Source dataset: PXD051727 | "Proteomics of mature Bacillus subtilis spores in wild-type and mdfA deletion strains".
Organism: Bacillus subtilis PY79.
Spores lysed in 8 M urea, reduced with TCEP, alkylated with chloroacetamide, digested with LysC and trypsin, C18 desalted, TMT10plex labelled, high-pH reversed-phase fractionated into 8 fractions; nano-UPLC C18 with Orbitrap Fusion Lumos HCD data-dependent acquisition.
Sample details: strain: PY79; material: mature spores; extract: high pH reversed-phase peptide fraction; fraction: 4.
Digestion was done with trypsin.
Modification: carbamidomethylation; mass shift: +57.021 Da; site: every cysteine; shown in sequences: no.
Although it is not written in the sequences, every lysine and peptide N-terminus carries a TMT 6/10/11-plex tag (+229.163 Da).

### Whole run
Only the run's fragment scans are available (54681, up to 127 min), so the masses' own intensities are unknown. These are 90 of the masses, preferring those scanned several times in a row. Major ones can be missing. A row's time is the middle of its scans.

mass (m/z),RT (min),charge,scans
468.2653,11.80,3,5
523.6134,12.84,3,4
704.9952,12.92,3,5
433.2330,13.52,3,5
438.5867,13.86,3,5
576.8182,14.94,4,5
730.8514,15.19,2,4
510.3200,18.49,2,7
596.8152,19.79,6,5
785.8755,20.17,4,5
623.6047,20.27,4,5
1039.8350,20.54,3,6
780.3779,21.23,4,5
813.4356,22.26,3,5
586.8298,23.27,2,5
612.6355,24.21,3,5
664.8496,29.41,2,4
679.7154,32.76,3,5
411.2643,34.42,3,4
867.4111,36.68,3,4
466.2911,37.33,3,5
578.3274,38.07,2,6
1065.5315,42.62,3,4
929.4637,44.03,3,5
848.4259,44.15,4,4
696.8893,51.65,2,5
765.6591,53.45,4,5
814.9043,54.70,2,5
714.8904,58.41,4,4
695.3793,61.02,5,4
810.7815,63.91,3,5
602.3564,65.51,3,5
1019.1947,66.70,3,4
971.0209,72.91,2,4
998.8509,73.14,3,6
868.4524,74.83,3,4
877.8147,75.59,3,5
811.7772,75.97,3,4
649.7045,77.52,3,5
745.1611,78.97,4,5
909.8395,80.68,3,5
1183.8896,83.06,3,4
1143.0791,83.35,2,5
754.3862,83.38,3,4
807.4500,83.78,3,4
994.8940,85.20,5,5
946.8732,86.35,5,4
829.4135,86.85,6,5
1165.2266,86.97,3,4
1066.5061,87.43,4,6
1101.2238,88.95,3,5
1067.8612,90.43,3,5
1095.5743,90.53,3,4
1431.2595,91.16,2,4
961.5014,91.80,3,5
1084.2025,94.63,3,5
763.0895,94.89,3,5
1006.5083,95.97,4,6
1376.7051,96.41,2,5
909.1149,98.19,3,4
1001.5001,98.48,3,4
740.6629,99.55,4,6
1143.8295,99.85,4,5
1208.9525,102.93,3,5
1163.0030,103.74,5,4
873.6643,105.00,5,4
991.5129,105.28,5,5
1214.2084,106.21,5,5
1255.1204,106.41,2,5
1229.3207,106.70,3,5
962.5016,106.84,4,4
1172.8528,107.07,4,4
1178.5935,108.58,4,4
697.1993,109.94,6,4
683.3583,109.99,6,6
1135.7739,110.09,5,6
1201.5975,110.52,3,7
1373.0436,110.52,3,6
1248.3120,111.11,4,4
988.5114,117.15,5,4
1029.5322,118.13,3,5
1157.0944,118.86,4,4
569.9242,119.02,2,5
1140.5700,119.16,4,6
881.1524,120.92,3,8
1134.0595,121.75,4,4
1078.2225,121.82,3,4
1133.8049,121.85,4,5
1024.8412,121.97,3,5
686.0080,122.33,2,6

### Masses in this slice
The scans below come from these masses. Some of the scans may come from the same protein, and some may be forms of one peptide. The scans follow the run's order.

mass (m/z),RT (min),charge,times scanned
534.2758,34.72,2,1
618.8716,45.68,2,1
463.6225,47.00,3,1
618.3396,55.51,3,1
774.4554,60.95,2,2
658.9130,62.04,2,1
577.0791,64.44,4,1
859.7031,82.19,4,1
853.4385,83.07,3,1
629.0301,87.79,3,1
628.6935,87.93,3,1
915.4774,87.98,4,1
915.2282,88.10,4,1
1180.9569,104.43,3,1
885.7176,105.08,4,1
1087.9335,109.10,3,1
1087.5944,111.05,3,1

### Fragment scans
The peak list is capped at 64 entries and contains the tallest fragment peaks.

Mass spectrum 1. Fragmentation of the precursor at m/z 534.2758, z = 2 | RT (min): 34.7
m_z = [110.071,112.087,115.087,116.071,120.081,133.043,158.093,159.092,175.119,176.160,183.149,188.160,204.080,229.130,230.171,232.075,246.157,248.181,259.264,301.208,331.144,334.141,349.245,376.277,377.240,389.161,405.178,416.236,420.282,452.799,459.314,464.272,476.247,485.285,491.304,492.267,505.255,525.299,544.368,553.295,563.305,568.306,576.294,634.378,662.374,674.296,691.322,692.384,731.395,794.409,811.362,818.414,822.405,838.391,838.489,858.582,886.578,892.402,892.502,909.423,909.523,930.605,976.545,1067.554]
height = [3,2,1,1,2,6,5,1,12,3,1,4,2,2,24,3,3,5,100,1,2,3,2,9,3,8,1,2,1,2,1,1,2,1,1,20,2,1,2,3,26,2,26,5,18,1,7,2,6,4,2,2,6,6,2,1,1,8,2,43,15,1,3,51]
Suggested sequence: FDAVCAR, 0.90
Identified fragments:
175.119	y1
246.157	y2
505.255	y4
576.294	y5
691.322	y6
377.240	b1
492.267	b2
563.305	b3
662.374	b4
822.405	b5
158.093	y1-NH3
229.130	y2-NH3
389.161	y3-NH3
674.296	y6-NH3
349.245	a1
464.272	a2
634.378	a4
794.409	a5
1067.554	precursor
331.144	AVC internal
112.087	R-NH3 immonium
120.081	F immonium
133.043	C(cam) immonium
230.171	intact tag

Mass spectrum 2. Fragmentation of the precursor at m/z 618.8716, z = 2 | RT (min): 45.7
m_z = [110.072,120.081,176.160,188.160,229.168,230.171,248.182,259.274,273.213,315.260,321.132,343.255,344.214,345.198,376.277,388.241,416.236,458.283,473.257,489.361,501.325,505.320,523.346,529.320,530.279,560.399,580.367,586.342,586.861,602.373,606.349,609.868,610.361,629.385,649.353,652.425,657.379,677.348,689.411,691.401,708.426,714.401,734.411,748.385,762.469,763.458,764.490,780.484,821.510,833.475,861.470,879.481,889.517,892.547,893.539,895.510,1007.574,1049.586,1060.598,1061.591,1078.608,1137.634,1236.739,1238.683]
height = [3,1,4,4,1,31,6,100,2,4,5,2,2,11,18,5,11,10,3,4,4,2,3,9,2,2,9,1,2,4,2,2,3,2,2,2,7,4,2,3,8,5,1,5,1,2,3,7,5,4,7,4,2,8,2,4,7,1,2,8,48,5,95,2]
Suggested sequence: DAIQGFK, 0.99
Identified fragments:
376.277	y1
523.346	y2
580.367	y3
708.426	y4
821.510	y5
892.547	y6
345.198	b1
416.236	b2
529.320	b3
657.379	b4
714.401	b5
861.470	b6
691.401	y4-NH3
388.241	a2
501.325	a3
629.385	a4
833.475	a6
609.868	precursor-H2O 2+
610.361	precursor-NH3 2+
1236.739	precursor
120.081	F immonium
230.171	intact tag

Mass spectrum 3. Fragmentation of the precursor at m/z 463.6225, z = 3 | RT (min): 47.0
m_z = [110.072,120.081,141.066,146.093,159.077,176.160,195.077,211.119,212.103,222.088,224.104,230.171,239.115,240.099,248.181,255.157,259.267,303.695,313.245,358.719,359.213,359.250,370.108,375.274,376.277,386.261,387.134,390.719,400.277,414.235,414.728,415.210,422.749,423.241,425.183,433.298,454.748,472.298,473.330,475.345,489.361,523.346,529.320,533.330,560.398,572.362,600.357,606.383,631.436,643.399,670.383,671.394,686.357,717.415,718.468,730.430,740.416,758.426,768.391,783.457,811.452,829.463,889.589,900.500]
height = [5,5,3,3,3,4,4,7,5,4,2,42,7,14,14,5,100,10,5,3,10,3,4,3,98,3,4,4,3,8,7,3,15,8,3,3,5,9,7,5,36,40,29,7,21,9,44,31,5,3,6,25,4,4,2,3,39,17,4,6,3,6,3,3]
Suggested sequence: EIGAASAALK, 0.99
Identified fragments:
376.277	y1
489.361	y2
560.398	y3
631.436	y4
718.468	y5
359.213	b1
472.298	b2
529.320	b3
600.357	b4
671.394	b5
758.426	b6
829.463	b7
900.500	b8
359.250	y1-NH3
740.416	b6-H2O
811.452	b7-H2O
572.362	a4
643.399	a5
730.430	a6
141.066	AS-H2O internal
159.077	AS internal
230.171	intact tag

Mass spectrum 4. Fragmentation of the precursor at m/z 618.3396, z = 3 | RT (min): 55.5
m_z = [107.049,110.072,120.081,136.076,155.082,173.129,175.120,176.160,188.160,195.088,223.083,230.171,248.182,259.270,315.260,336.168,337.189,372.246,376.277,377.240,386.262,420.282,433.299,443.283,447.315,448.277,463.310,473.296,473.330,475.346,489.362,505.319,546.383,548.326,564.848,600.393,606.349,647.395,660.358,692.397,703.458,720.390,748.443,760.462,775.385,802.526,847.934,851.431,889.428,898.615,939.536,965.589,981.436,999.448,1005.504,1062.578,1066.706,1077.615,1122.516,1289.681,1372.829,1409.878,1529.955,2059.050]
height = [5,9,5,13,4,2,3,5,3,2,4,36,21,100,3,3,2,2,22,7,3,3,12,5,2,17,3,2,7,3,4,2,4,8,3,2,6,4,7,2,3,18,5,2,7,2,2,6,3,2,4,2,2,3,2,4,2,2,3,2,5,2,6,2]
Suggested sequence: AAAYNMPGVTVDGK at M+1, 0.99
Identified fragments:
376.277	y1
433.299	y2
548.326	y3
647.395	y4
748.443	y5
372.246	b2
443.283	b3
606.349	b4
720.390	b5
851.431	b6
1005.504	b8
692.397	a5
136.076	Y immonium
230.171	intact tag

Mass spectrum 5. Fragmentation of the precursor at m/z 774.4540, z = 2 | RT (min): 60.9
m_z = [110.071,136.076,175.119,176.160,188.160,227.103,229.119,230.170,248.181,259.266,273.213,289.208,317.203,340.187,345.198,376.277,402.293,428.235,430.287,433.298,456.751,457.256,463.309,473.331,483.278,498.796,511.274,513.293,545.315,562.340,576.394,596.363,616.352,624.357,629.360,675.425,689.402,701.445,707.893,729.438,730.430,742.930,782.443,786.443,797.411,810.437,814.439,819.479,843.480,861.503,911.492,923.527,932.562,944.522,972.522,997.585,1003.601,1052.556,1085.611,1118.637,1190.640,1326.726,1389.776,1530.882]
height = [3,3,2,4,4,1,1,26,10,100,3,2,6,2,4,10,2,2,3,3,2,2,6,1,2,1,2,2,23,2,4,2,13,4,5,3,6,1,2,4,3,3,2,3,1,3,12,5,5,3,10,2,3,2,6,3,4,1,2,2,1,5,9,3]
Suggested sequence: SLDAINELSK, 0.99
Identified fragments:
376.277	y1
463.309	y2
576.394	y3
819.479	y5
932.562	y6
1003.601	y7
1118.637	y8
317.203	b1
430.287	b2
545.315	b3
616.352	b4
729.438	b5
843.480	b6
972.522	b7
1085.611	b8
289.208	a1
402.293	a2
701.445	a5
944.522	a7
230.170	intact tag

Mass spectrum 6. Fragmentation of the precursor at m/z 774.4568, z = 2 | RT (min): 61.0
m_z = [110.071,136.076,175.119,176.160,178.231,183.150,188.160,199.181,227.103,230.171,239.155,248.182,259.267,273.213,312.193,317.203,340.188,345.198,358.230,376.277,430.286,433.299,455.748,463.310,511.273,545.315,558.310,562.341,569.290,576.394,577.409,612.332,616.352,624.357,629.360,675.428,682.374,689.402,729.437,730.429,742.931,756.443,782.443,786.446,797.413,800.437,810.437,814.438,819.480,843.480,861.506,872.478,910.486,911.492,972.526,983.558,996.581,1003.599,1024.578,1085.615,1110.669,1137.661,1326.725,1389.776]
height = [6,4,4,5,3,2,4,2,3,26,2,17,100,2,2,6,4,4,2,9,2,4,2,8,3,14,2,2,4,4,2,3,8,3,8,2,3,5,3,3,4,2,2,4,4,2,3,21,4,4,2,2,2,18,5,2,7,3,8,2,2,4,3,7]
The same precursor as scan 5 and at about the same time. Recurring here: that scan's b6, b7, b8, y1, y2, y3, y5 and y7.
Suggested sequence: SLDAINELSK, 0.99
Identified fragments:
376.277	y1
463.310	y2
576.394	y3
819.480	y5
1003.599	y7
317.203	b1
430.286	b2
545.315	b3
616.352	b4
729.437	b5
843.480	b6
972.526	b7
1085.615	b8
230.171	intact tag

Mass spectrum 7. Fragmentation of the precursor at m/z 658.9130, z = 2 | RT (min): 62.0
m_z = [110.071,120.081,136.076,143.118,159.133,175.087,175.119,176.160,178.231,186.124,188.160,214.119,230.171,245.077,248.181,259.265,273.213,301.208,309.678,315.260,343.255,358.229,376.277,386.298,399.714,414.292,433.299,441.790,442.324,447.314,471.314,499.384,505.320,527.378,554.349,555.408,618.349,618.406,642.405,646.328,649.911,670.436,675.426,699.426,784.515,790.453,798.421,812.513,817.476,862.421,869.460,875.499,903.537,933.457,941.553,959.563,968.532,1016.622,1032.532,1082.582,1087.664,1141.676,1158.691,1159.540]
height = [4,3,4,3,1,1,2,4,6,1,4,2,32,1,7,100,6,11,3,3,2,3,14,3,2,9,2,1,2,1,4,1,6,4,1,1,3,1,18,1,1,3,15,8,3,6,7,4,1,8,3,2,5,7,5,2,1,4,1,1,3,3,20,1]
Suggested sequence: ALLDGIEK, 0.99
Identified fragments:
376.277	y1
505.320	y2
618.406	y3
675.426	y4
790.453	y5
903.537	y6
1016.622	y7
301.208	b1
414.292	b2
527.378	b3
642.405	b4
699.426	b5
812.513	b6
941.553	b7
273.213	a1
386.298	a2
499.384	a3
784.515	a6
649.911	precursor-H2O 2+
230.171	intact tag

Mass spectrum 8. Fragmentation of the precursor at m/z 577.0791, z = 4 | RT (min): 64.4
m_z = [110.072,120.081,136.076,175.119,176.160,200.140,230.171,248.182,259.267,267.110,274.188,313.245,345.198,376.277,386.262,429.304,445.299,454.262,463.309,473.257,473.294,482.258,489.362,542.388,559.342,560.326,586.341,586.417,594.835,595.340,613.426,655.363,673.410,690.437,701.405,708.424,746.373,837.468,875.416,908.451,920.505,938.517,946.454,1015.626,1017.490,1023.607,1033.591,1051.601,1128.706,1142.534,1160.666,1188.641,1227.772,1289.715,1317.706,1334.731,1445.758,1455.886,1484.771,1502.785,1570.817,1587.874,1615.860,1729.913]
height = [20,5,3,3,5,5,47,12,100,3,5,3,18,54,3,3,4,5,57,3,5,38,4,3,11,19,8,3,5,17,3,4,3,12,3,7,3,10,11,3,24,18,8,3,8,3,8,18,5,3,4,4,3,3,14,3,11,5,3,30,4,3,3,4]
Suggested sequence: N[+0.9840]HILETLHEQGINISK, 0.99
Identified fragments:
376.277	y1
463.309	y2
690.437	y4
345.198	b1
482.258	b2
595.340	b3
708.424	b4
837.468	b5
938.517	b6
1051.601	b7
594.835	b8 2+
1317.706	b9
1445.758	b10
1502.785	b11
1615.860	b12
1729.913	b13
445.299	y2-H2O
673.410	y4-NH3
920.505	b6-H2O
1033.591	b7-H2O
1484.771	b11-H2O
454.262	a2
1023.607	a7
1289.715	a9
1587.874	a12
267.110	HE internal
110.072	H immonium
230.171	intact tag

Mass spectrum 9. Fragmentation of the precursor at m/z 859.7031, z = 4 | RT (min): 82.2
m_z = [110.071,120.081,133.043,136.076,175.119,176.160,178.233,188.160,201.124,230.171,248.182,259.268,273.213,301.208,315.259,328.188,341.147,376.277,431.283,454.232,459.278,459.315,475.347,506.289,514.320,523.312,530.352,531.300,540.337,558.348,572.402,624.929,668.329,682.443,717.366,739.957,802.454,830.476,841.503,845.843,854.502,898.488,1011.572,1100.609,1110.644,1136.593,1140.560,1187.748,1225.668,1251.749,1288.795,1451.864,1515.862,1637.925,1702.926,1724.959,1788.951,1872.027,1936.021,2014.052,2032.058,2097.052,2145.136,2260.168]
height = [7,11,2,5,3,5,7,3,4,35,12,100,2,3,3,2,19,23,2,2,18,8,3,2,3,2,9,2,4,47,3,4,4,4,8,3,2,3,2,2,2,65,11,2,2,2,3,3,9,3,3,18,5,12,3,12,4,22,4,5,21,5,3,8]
Suggested sequence: AGTVPAGDLVDLCFSGEYTKEEIM[+15.9949]K at M+2, 0.99
Identified fragments:
376.277	y1
523.312	y2
1251.749	y6
1515.862	y8
1788.951	y11
1936.021	y12
301.208	b1
459.278	b3
558.348	b4
898.488	b8
1011.572	b9
1110.644	b10
1225.668	b11
459.315	y2-CH4SO
506.289	y2-NH3
572.402	y3-CH4SO
1187.748	y6-CH4SO
1288.795	y7-CH4SO
1451.864	y8-CH4SO
1637.925	y10-CH4SO
1724.959	y11-CH4SO
1872.027	y12-CH4SO
2032.058	y13-CH4SO
2145.136	y14-CH4SO
2260.168	y15-CH4SO
540.337	b4-H2O
273.213	a1
431.283	a3
530.352	a4
328.188	DLV internal
341.147	PAGD internal
454.232	PAGDL internal
120.081	F immonium
133.043	C(cam) immonium
136.076	Y immonium
230.171	intact tag

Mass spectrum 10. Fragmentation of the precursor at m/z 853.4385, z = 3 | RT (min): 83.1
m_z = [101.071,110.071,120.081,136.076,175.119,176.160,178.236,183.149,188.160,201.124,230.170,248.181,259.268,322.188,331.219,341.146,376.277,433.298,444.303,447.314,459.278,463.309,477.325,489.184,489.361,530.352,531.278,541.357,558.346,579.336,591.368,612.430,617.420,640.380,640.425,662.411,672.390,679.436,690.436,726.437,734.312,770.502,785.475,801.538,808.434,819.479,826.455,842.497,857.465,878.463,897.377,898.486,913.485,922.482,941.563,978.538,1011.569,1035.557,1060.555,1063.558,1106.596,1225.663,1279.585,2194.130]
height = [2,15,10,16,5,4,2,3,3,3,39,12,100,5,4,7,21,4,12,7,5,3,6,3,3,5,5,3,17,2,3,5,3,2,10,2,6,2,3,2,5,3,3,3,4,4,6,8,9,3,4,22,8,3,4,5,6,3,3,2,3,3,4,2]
Suggested sequence: AGTVPAGDLVDLCFSGEYTK, 0.90
Identified fragments:
376.277	y1
477.325	y2
826.455	y5
913.485	y6
1060.555	y7
459.278	b3
558.346	b4
726.437	b6
898.486	b8
1011.569	b9
1225.663	b11
530.352	a4
341.146	PAGD internal
120.081	F immonium
136.076	Y immonium
230.170	intact tag

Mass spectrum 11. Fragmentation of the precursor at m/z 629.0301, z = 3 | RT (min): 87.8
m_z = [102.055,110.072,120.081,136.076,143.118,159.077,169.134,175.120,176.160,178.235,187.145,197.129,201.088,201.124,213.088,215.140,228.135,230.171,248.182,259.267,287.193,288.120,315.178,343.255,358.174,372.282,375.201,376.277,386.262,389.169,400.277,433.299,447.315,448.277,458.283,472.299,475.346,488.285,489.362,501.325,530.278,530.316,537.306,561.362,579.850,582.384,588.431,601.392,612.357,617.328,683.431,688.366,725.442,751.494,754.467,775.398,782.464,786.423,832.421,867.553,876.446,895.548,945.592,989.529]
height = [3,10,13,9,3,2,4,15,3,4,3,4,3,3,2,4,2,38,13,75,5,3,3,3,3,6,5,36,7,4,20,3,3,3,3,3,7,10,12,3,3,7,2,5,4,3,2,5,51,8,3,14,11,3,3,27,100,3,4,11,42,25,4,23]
Suggested sequence: GLPDLGIITSAEIAER at M+1, 0.99
Identified fragments:
175.120	y1
375.201	y3
488.285	y4
617.328	y5
688.366	y6
775.398	y7
876.446	y8
989.529	y9
287.193	b1
400.277	b2
612.357	b4
725.442	b5
782.464	b6
895.548	b7
358.174	y3-NH3
372.282	a2
754.467	a6
867.553	a7
159.077	SA internal
187.145	IT-CO internal
197.129	IT-H2O internal
201.088	AE internal
213.088	PD internal
215.140	IT internal
288.120	SAE internal
389.169	TSAE internal
102.055	E immonium
230.171	intact tag

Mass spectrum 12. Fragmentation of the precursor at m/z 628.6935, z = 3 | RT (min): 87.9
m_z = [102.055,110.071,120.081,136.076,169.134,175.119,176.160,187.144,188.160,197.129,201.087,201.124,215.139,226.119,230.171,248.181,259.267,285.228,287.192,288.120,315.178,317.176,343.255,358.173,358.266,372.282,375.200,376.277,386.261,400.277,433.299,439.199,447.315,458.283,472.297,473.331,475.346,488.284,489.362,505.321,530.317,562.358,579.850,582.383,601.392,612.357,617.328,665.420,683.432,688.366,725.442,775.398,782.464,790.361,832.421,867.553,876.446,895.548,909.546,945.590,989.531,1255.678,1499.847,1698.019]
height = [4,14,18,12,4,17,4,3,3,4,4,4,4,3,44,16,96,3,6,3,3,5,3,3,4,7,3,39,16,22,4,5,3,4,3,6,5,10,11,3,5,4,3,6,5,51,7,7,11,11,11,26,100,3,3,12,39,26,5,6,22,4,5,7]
Suggested sequence: GLPDLGIITSAEIAER, 0.99
Identified fragments:
175.119	y1
375.200	y3
488.284	y4
617.328	y5
688.366	y6
775.398	y7
876.446	y8
989.531	y9
287.192	b1
400.277	b2
612.357	b4
725.442	b5
782.464	b6
895.548	b7
358.173	y3-NH3
372.282	a2
867.553	a7
187.144	IT-CO internal
197.129	IT-H2O internal
201.087	AE internal
215.139	IT internal
288.120	SAE internal
102.055	E immonium
230.171	intact tag

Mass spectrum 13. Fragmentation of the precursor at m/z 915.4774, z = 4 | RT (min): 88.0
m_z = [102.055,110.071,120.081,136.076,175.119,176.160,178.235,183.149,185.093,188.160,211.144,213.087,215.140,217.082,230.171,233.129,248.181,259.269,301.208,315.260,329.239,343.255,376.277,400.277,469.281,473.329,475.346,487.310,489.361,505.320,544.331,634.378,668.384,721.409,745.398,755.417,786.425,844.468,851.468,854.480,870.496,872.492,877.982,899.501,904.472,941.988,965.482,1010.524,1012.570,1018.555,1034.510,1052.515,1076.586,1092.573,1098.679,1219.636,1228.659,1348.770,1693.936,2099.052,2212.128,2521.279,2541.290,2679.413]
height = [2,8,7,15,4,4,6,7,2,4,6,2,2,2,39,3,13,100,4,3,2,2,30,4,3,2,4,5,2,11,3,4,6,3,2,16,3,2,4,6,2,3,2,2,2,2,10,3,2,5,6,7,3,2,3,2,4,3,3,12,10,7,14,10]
Suggested sequence: AVSFSEDSPYPKDSELLTDVYVSYEK at M+3, 0.99
Identified fragments:
376.277	y1
505.320	y2
668.384	y3
755.417	y4
854.480	y5
301.208	b1
400.277	b2
487.310	b3
634.378	b4
721.409	b5
965.482	b7
1052.515	b8
1034.510	b8-H2O
786.425	PKDSE internal
899.501	PKDSEL internal
102.055	E immonium
120.081	F immonium
136.076	Y immonium
230.171	intact tag

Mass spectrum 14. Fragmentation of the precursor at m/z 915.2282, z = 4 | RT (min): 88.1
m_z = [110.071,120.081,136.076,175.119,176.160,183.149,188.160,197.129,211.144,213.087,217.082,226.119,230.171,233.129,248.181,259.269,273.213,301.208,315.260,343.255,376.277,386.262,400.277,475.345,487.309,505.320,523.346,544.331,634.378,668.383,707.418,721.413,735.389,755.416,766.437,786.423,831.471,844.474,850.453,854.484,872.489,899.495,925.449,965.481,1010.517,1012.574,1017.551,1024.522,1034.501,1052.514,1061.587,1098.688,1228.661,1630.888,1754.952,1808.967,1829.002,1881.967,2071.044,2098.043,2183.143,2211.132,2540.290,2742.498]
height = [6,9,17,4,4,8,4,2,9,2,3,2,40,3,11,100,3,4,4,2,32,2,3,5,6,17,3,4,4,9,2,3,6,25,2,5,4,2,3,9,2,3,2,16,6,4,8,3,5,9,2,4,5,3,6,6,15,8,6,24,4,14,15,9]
Suggested sequence: AVSFSEDSPYPKDSELLTDVYVSYEK at M+2, 0.99
Identified fragments:
376.277	y1
505.320	y2
668.383	y3
755.416	y4
854.484	y5
1017.551	y6
301.208	b1
400.277	b2
487.309	b3
634.378	b4
721.413	b5
850.453	b6
965.481	b7
1052.514	b8
1881.967	b13
2098.043	b15
2211.132	b16
2540.290	b19
1034.501	b8-H2O
273.213	a1
1024.522	a8
2183.143	a16
217.082	SE internal
786.423	PKDSE internal
120.081	F immonium
136.076	Y immonium
230.171	intact tag

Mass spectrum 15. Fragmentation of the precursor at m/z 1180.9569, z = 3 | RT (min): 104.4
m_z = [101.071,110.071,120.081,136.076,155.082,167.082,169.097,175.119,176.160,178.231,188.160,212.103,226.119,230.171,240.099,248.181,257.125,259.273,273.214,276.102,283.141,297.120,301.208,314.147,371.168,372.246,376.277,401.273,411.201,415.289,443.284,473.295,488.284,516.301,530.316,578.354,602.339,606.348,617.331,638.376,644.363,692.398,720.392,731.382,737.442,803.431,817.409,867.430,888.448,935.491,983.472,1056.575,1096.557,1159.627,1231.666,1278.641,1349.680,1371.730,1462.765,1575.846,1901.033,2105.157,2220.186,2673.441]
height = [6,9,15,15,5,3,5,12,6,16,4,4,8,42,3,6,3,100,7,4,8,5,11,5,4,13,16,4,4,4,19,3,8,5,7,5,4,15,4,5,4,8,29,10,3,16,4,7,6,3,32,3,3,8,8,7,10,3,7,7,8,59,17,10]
Suggested sequence: AAAYNM[+15.9949]PGVTVDGKDILAVYQAAEEAIER at M+1, 0.99
Identified fragments:
175.119	y1
488.284	y4
617.331	y5
817.409	y7
888.448	y8
1278.641	y11
1349.680	y12
1462.765	y13
1575.846	y14
2105.157	y17
2220.186	y18
2673.441	y23
301.208	b1
372.246	b2
443.284	b3
606.348	b4
720.392	b5
867.430	b6
803.431	b6-CH4SO
1056.575	b9-CH4SO
1901.033	b15-CH4SO
273.214	a1
415.289	a3
578.354	a4
692.398	a5
530.316	DGK internal
101.071	Q immonium
136.076	Y immonium
230.171	intact tag

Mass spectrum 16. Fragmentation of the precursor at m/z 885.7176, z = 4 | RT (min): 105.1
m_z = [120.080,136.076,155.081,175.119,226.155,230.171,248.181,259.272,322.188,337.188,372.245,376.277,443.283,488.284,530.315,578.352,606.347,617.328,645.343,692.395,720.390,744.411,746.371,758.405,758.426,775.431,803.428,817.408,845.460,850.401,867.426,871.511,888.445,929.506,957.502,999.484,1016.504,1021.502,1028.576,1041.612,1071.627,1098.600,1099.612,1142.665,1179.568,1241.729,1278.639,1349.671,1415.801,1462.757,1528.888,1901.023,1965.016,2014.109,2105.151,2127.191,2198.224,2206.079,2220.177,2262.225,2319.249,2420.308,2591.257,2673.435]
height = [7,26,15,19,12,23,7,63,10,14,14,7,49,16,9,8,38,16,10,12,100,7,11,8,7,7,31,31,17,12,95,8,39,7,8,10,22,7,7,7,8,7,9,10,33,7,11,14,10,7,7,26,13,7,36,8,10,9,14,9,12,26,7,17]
Suggested sequence: AAAYNM[+15.9949]PGVTVDGKDILAVYQAAEEAIER, 0.99
Identified fragments:
175.119	y1
488.284	y4
617.328	y5
746.371	y6
817.408	y7
888.445	y8
1016.504	y9
1179.568	y10
1278.639	y11
1349.671	y12
1462.757	y13
2105.151	y17
2220.177	y18
2319.249	y19
2420.308	y20
2673.435	y23
372.245	b2
443.283	b3
606.347	b4
720.390	b5
867.426	b6
1021.502	b8
1965.016	b15
2262.225	b18
999.484	y9-NH3
803.428	b6-CH4SO
850.401	b6-NH3
957.502	b8-CH4SO
1901.023	b15-CH4SO
2014.109	b16-CH4SO
2127.191	b17-CH4SO
2198.224	b18-CH4SO
578.352	a4
692.395	a5
155.081	PG internal
530.315	DGK internal
645.343	DGKD internal
136.076	Y immonium
230.171	intact tag

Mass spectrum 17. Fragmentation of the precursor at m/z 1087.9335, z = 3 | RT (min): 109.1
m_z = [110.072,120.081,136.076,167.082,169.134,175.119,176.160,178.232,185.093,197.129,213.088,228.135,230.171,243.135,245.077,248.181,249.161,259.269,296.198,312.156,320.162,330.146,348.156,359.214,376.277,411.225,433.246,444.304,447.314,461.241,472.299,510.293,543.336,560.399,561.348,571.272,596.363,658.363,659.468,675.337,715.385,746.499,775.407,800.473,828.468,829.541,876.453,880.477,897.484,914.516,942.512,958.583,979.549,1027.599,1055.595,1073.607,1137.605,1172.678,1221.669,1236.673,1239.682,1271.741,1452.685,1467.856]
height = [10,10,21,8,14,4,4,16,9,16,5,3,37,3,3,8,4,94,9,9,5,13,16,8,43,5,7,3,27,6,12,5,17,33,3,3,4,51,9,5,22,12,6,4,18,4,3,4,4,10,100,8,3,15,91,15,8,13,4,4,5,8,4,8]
Suggested sequence: EIADGLNIPSYIVDPVVVDEM[+15.9949]SVLAK at M+1, 0.99
Identified fragments:
376.277	y1
447.314	y2
560.399	y3
659.468	y4
746.499	y5
1137.605	y8
1236.673	y9
359.214	b1
472.299	b2
543.336	b3
658.363	b4
715.385	b5
828.468	b6
942.512	b7
1055.595	b8
1239.682	b10
829.541	y6-CH4SO
958.583	y7-CH4SO
1073.607	y8-CH4SO
1172.678	y9-CH4SO
1271.741	y10-CH4SO
1221.669	b10-H2O
444.304	a2
800.473	a6
914.516	a7
1027.599	a8
167.082	PS-H2O internal
169.134	PV-CO internal
185.093	PS internal
197.129	PV internal
213.088	DP internal
228.135	LN internal
245.077	DE internal
296.198	PVV internal
312.156	VDP internal
330.146	PSY-H2O internal
348.156	PSY internal
411.225	VDPV internal
461.241	IPSY internal
510.293	PVVVD internal
675.337	PSYIVD internal
136.076	Y immonium
230.171	intact tag

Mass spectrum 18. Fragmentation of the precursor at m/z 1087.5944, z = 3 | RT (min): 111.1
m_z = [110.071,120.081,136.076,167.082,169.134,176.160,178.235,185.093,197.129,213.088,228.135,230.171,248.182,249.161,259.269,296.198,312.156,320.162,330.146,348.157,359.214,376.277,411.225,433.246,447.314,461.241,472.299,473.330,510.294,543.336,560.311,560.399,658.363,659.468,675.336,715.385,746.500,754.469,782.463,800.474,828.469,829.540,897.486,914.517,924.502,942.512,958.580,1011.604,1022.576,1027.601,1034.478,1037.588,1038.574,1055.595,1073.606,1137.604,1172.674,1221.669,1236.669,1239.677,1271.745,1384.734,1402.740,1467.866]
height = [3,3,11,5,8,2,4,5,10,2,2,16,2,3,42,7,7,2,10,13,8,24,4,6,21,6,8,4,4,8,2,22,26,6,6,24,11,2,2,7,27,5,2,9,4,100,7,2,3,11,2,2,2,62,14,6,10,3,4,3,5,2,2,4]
Suggested sequence: EIADGLNIPSYIVDPVVVDEM[+15.9949]SVLAK, 0.99
Identified fragments:
376.277	y1
447.314	y2
560.399	y3
659.468	y4
746.500	y5
1022.576	y7
1137.604	y8
1236.669	y9
359.214	b1
472.299	b2
543.336	b3
658.363	b4
715.385	b5
828.469	b6
942.512	b7
1055.595	b8
1239.677	b10
1402.740	b11
829.540	y6-CH4SO
958.580	y7-CH4SO
1073.606	y8-CH4SO
1172.674	y9-CH4SO
1271.745	y10-CH4SO
1467.866	y12-CH4SO
924.502	b7-H2O
1037.588	b8-H2O
1038.574	b8-NH3
1221.669	b10-H2O
1384.734	b11-H2O
800.474	a6
914.517	a7
1027.601	a8
167.082	PS-H2O internal
169.134	PV-CO internal
185.093	PS internal
197.129	PV internal
213.088	DP internal
228.135	LN internal
296.198	PVV internal
312.156	VDP internal
330.146	PSY-H2O internal
348.157	PSY internal
411.225	VDPV internal
461.241	IPSY internal
510.294	PVVVD internal
560.311	PSYIV internal
675.336	PSYIVD internal
136.076	Y immonium
230.171	intact tag

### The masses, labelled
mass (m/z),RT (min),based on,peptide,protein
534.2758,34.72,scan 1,FDAVCAR,buk
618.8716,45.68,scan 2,DAIQGFK,acoA
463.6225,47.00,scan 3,EIGAASAALK,buk
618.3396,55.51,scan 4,AAAYNMPGVTVDGK at M+1,acoA
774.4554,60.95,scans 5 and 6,SLDAINELSK,yqaP
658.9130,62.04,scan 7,ALLDGIEK,yqaP
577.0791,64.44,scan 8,N[+0.9840]HILETLHEQGINISK,buk
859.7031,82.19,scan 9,AGTVPAGDLVDLCFSGEYTKEEIM[+15.9949]K at M+2,buk
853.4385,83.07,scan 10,AGTVPAGDLVDLCFSGEYTK,buk
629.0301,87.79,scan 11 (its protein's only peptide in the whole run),GLPDLGIITSAEIAER at M+1,mmgF (rests on one peptide)
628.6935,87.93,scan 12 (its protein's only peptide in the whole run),GLPDLGIITSAEIAER,mmgF (rests on one peptide)
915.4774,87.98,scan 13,AVSFSEDSPYPKDSELLTDVYVSYEK at M+3,acoA
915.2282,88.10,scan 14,AVSFSEDSPYPKDSELLTDVYVSYEK at M+2,acoA
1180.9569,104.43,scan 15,AAAYNM[+15.9949]PGVTVDGKDILAVYQAAEEAIER at M+1,acoA
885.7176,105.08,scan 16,AAAYNM[+15.9949]PGVTVDGKDILAVYQAAEEAIER,acoA
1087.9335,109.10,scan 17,EIADGLNIPSYIVDPVVVDEM[+15.9949]SVLAK at M+1,buk
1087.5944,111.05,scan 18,EIADGLNIPSYIVDPVVVDEM[+15.9949]SVLAK,buk

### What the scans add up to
- Scans 1, 3, 8, 9, 10, 17 and 18: 6 peptides of Probable butyrate kinase (buk, P54532). These scans cover residues 58-80, 121-146, 221-245 and 290-299 of its 363 residues.
- Scans 2, 4, 13, 14, 15 and 16: 4 peptides of Acetoin:2,6-dichlorophenolindophenol oxidoreductase subunit alpha (acoA, O31404). These scans cover residues 203-231, 273-279 and 305-330 of its 333 residues.
- Scans 5, 6 and 7: 2 peptides of Uncharacterized protein YqaP (yqaP, P45913). These scans cover residues 38-47 and 219-226 of its 309 residues.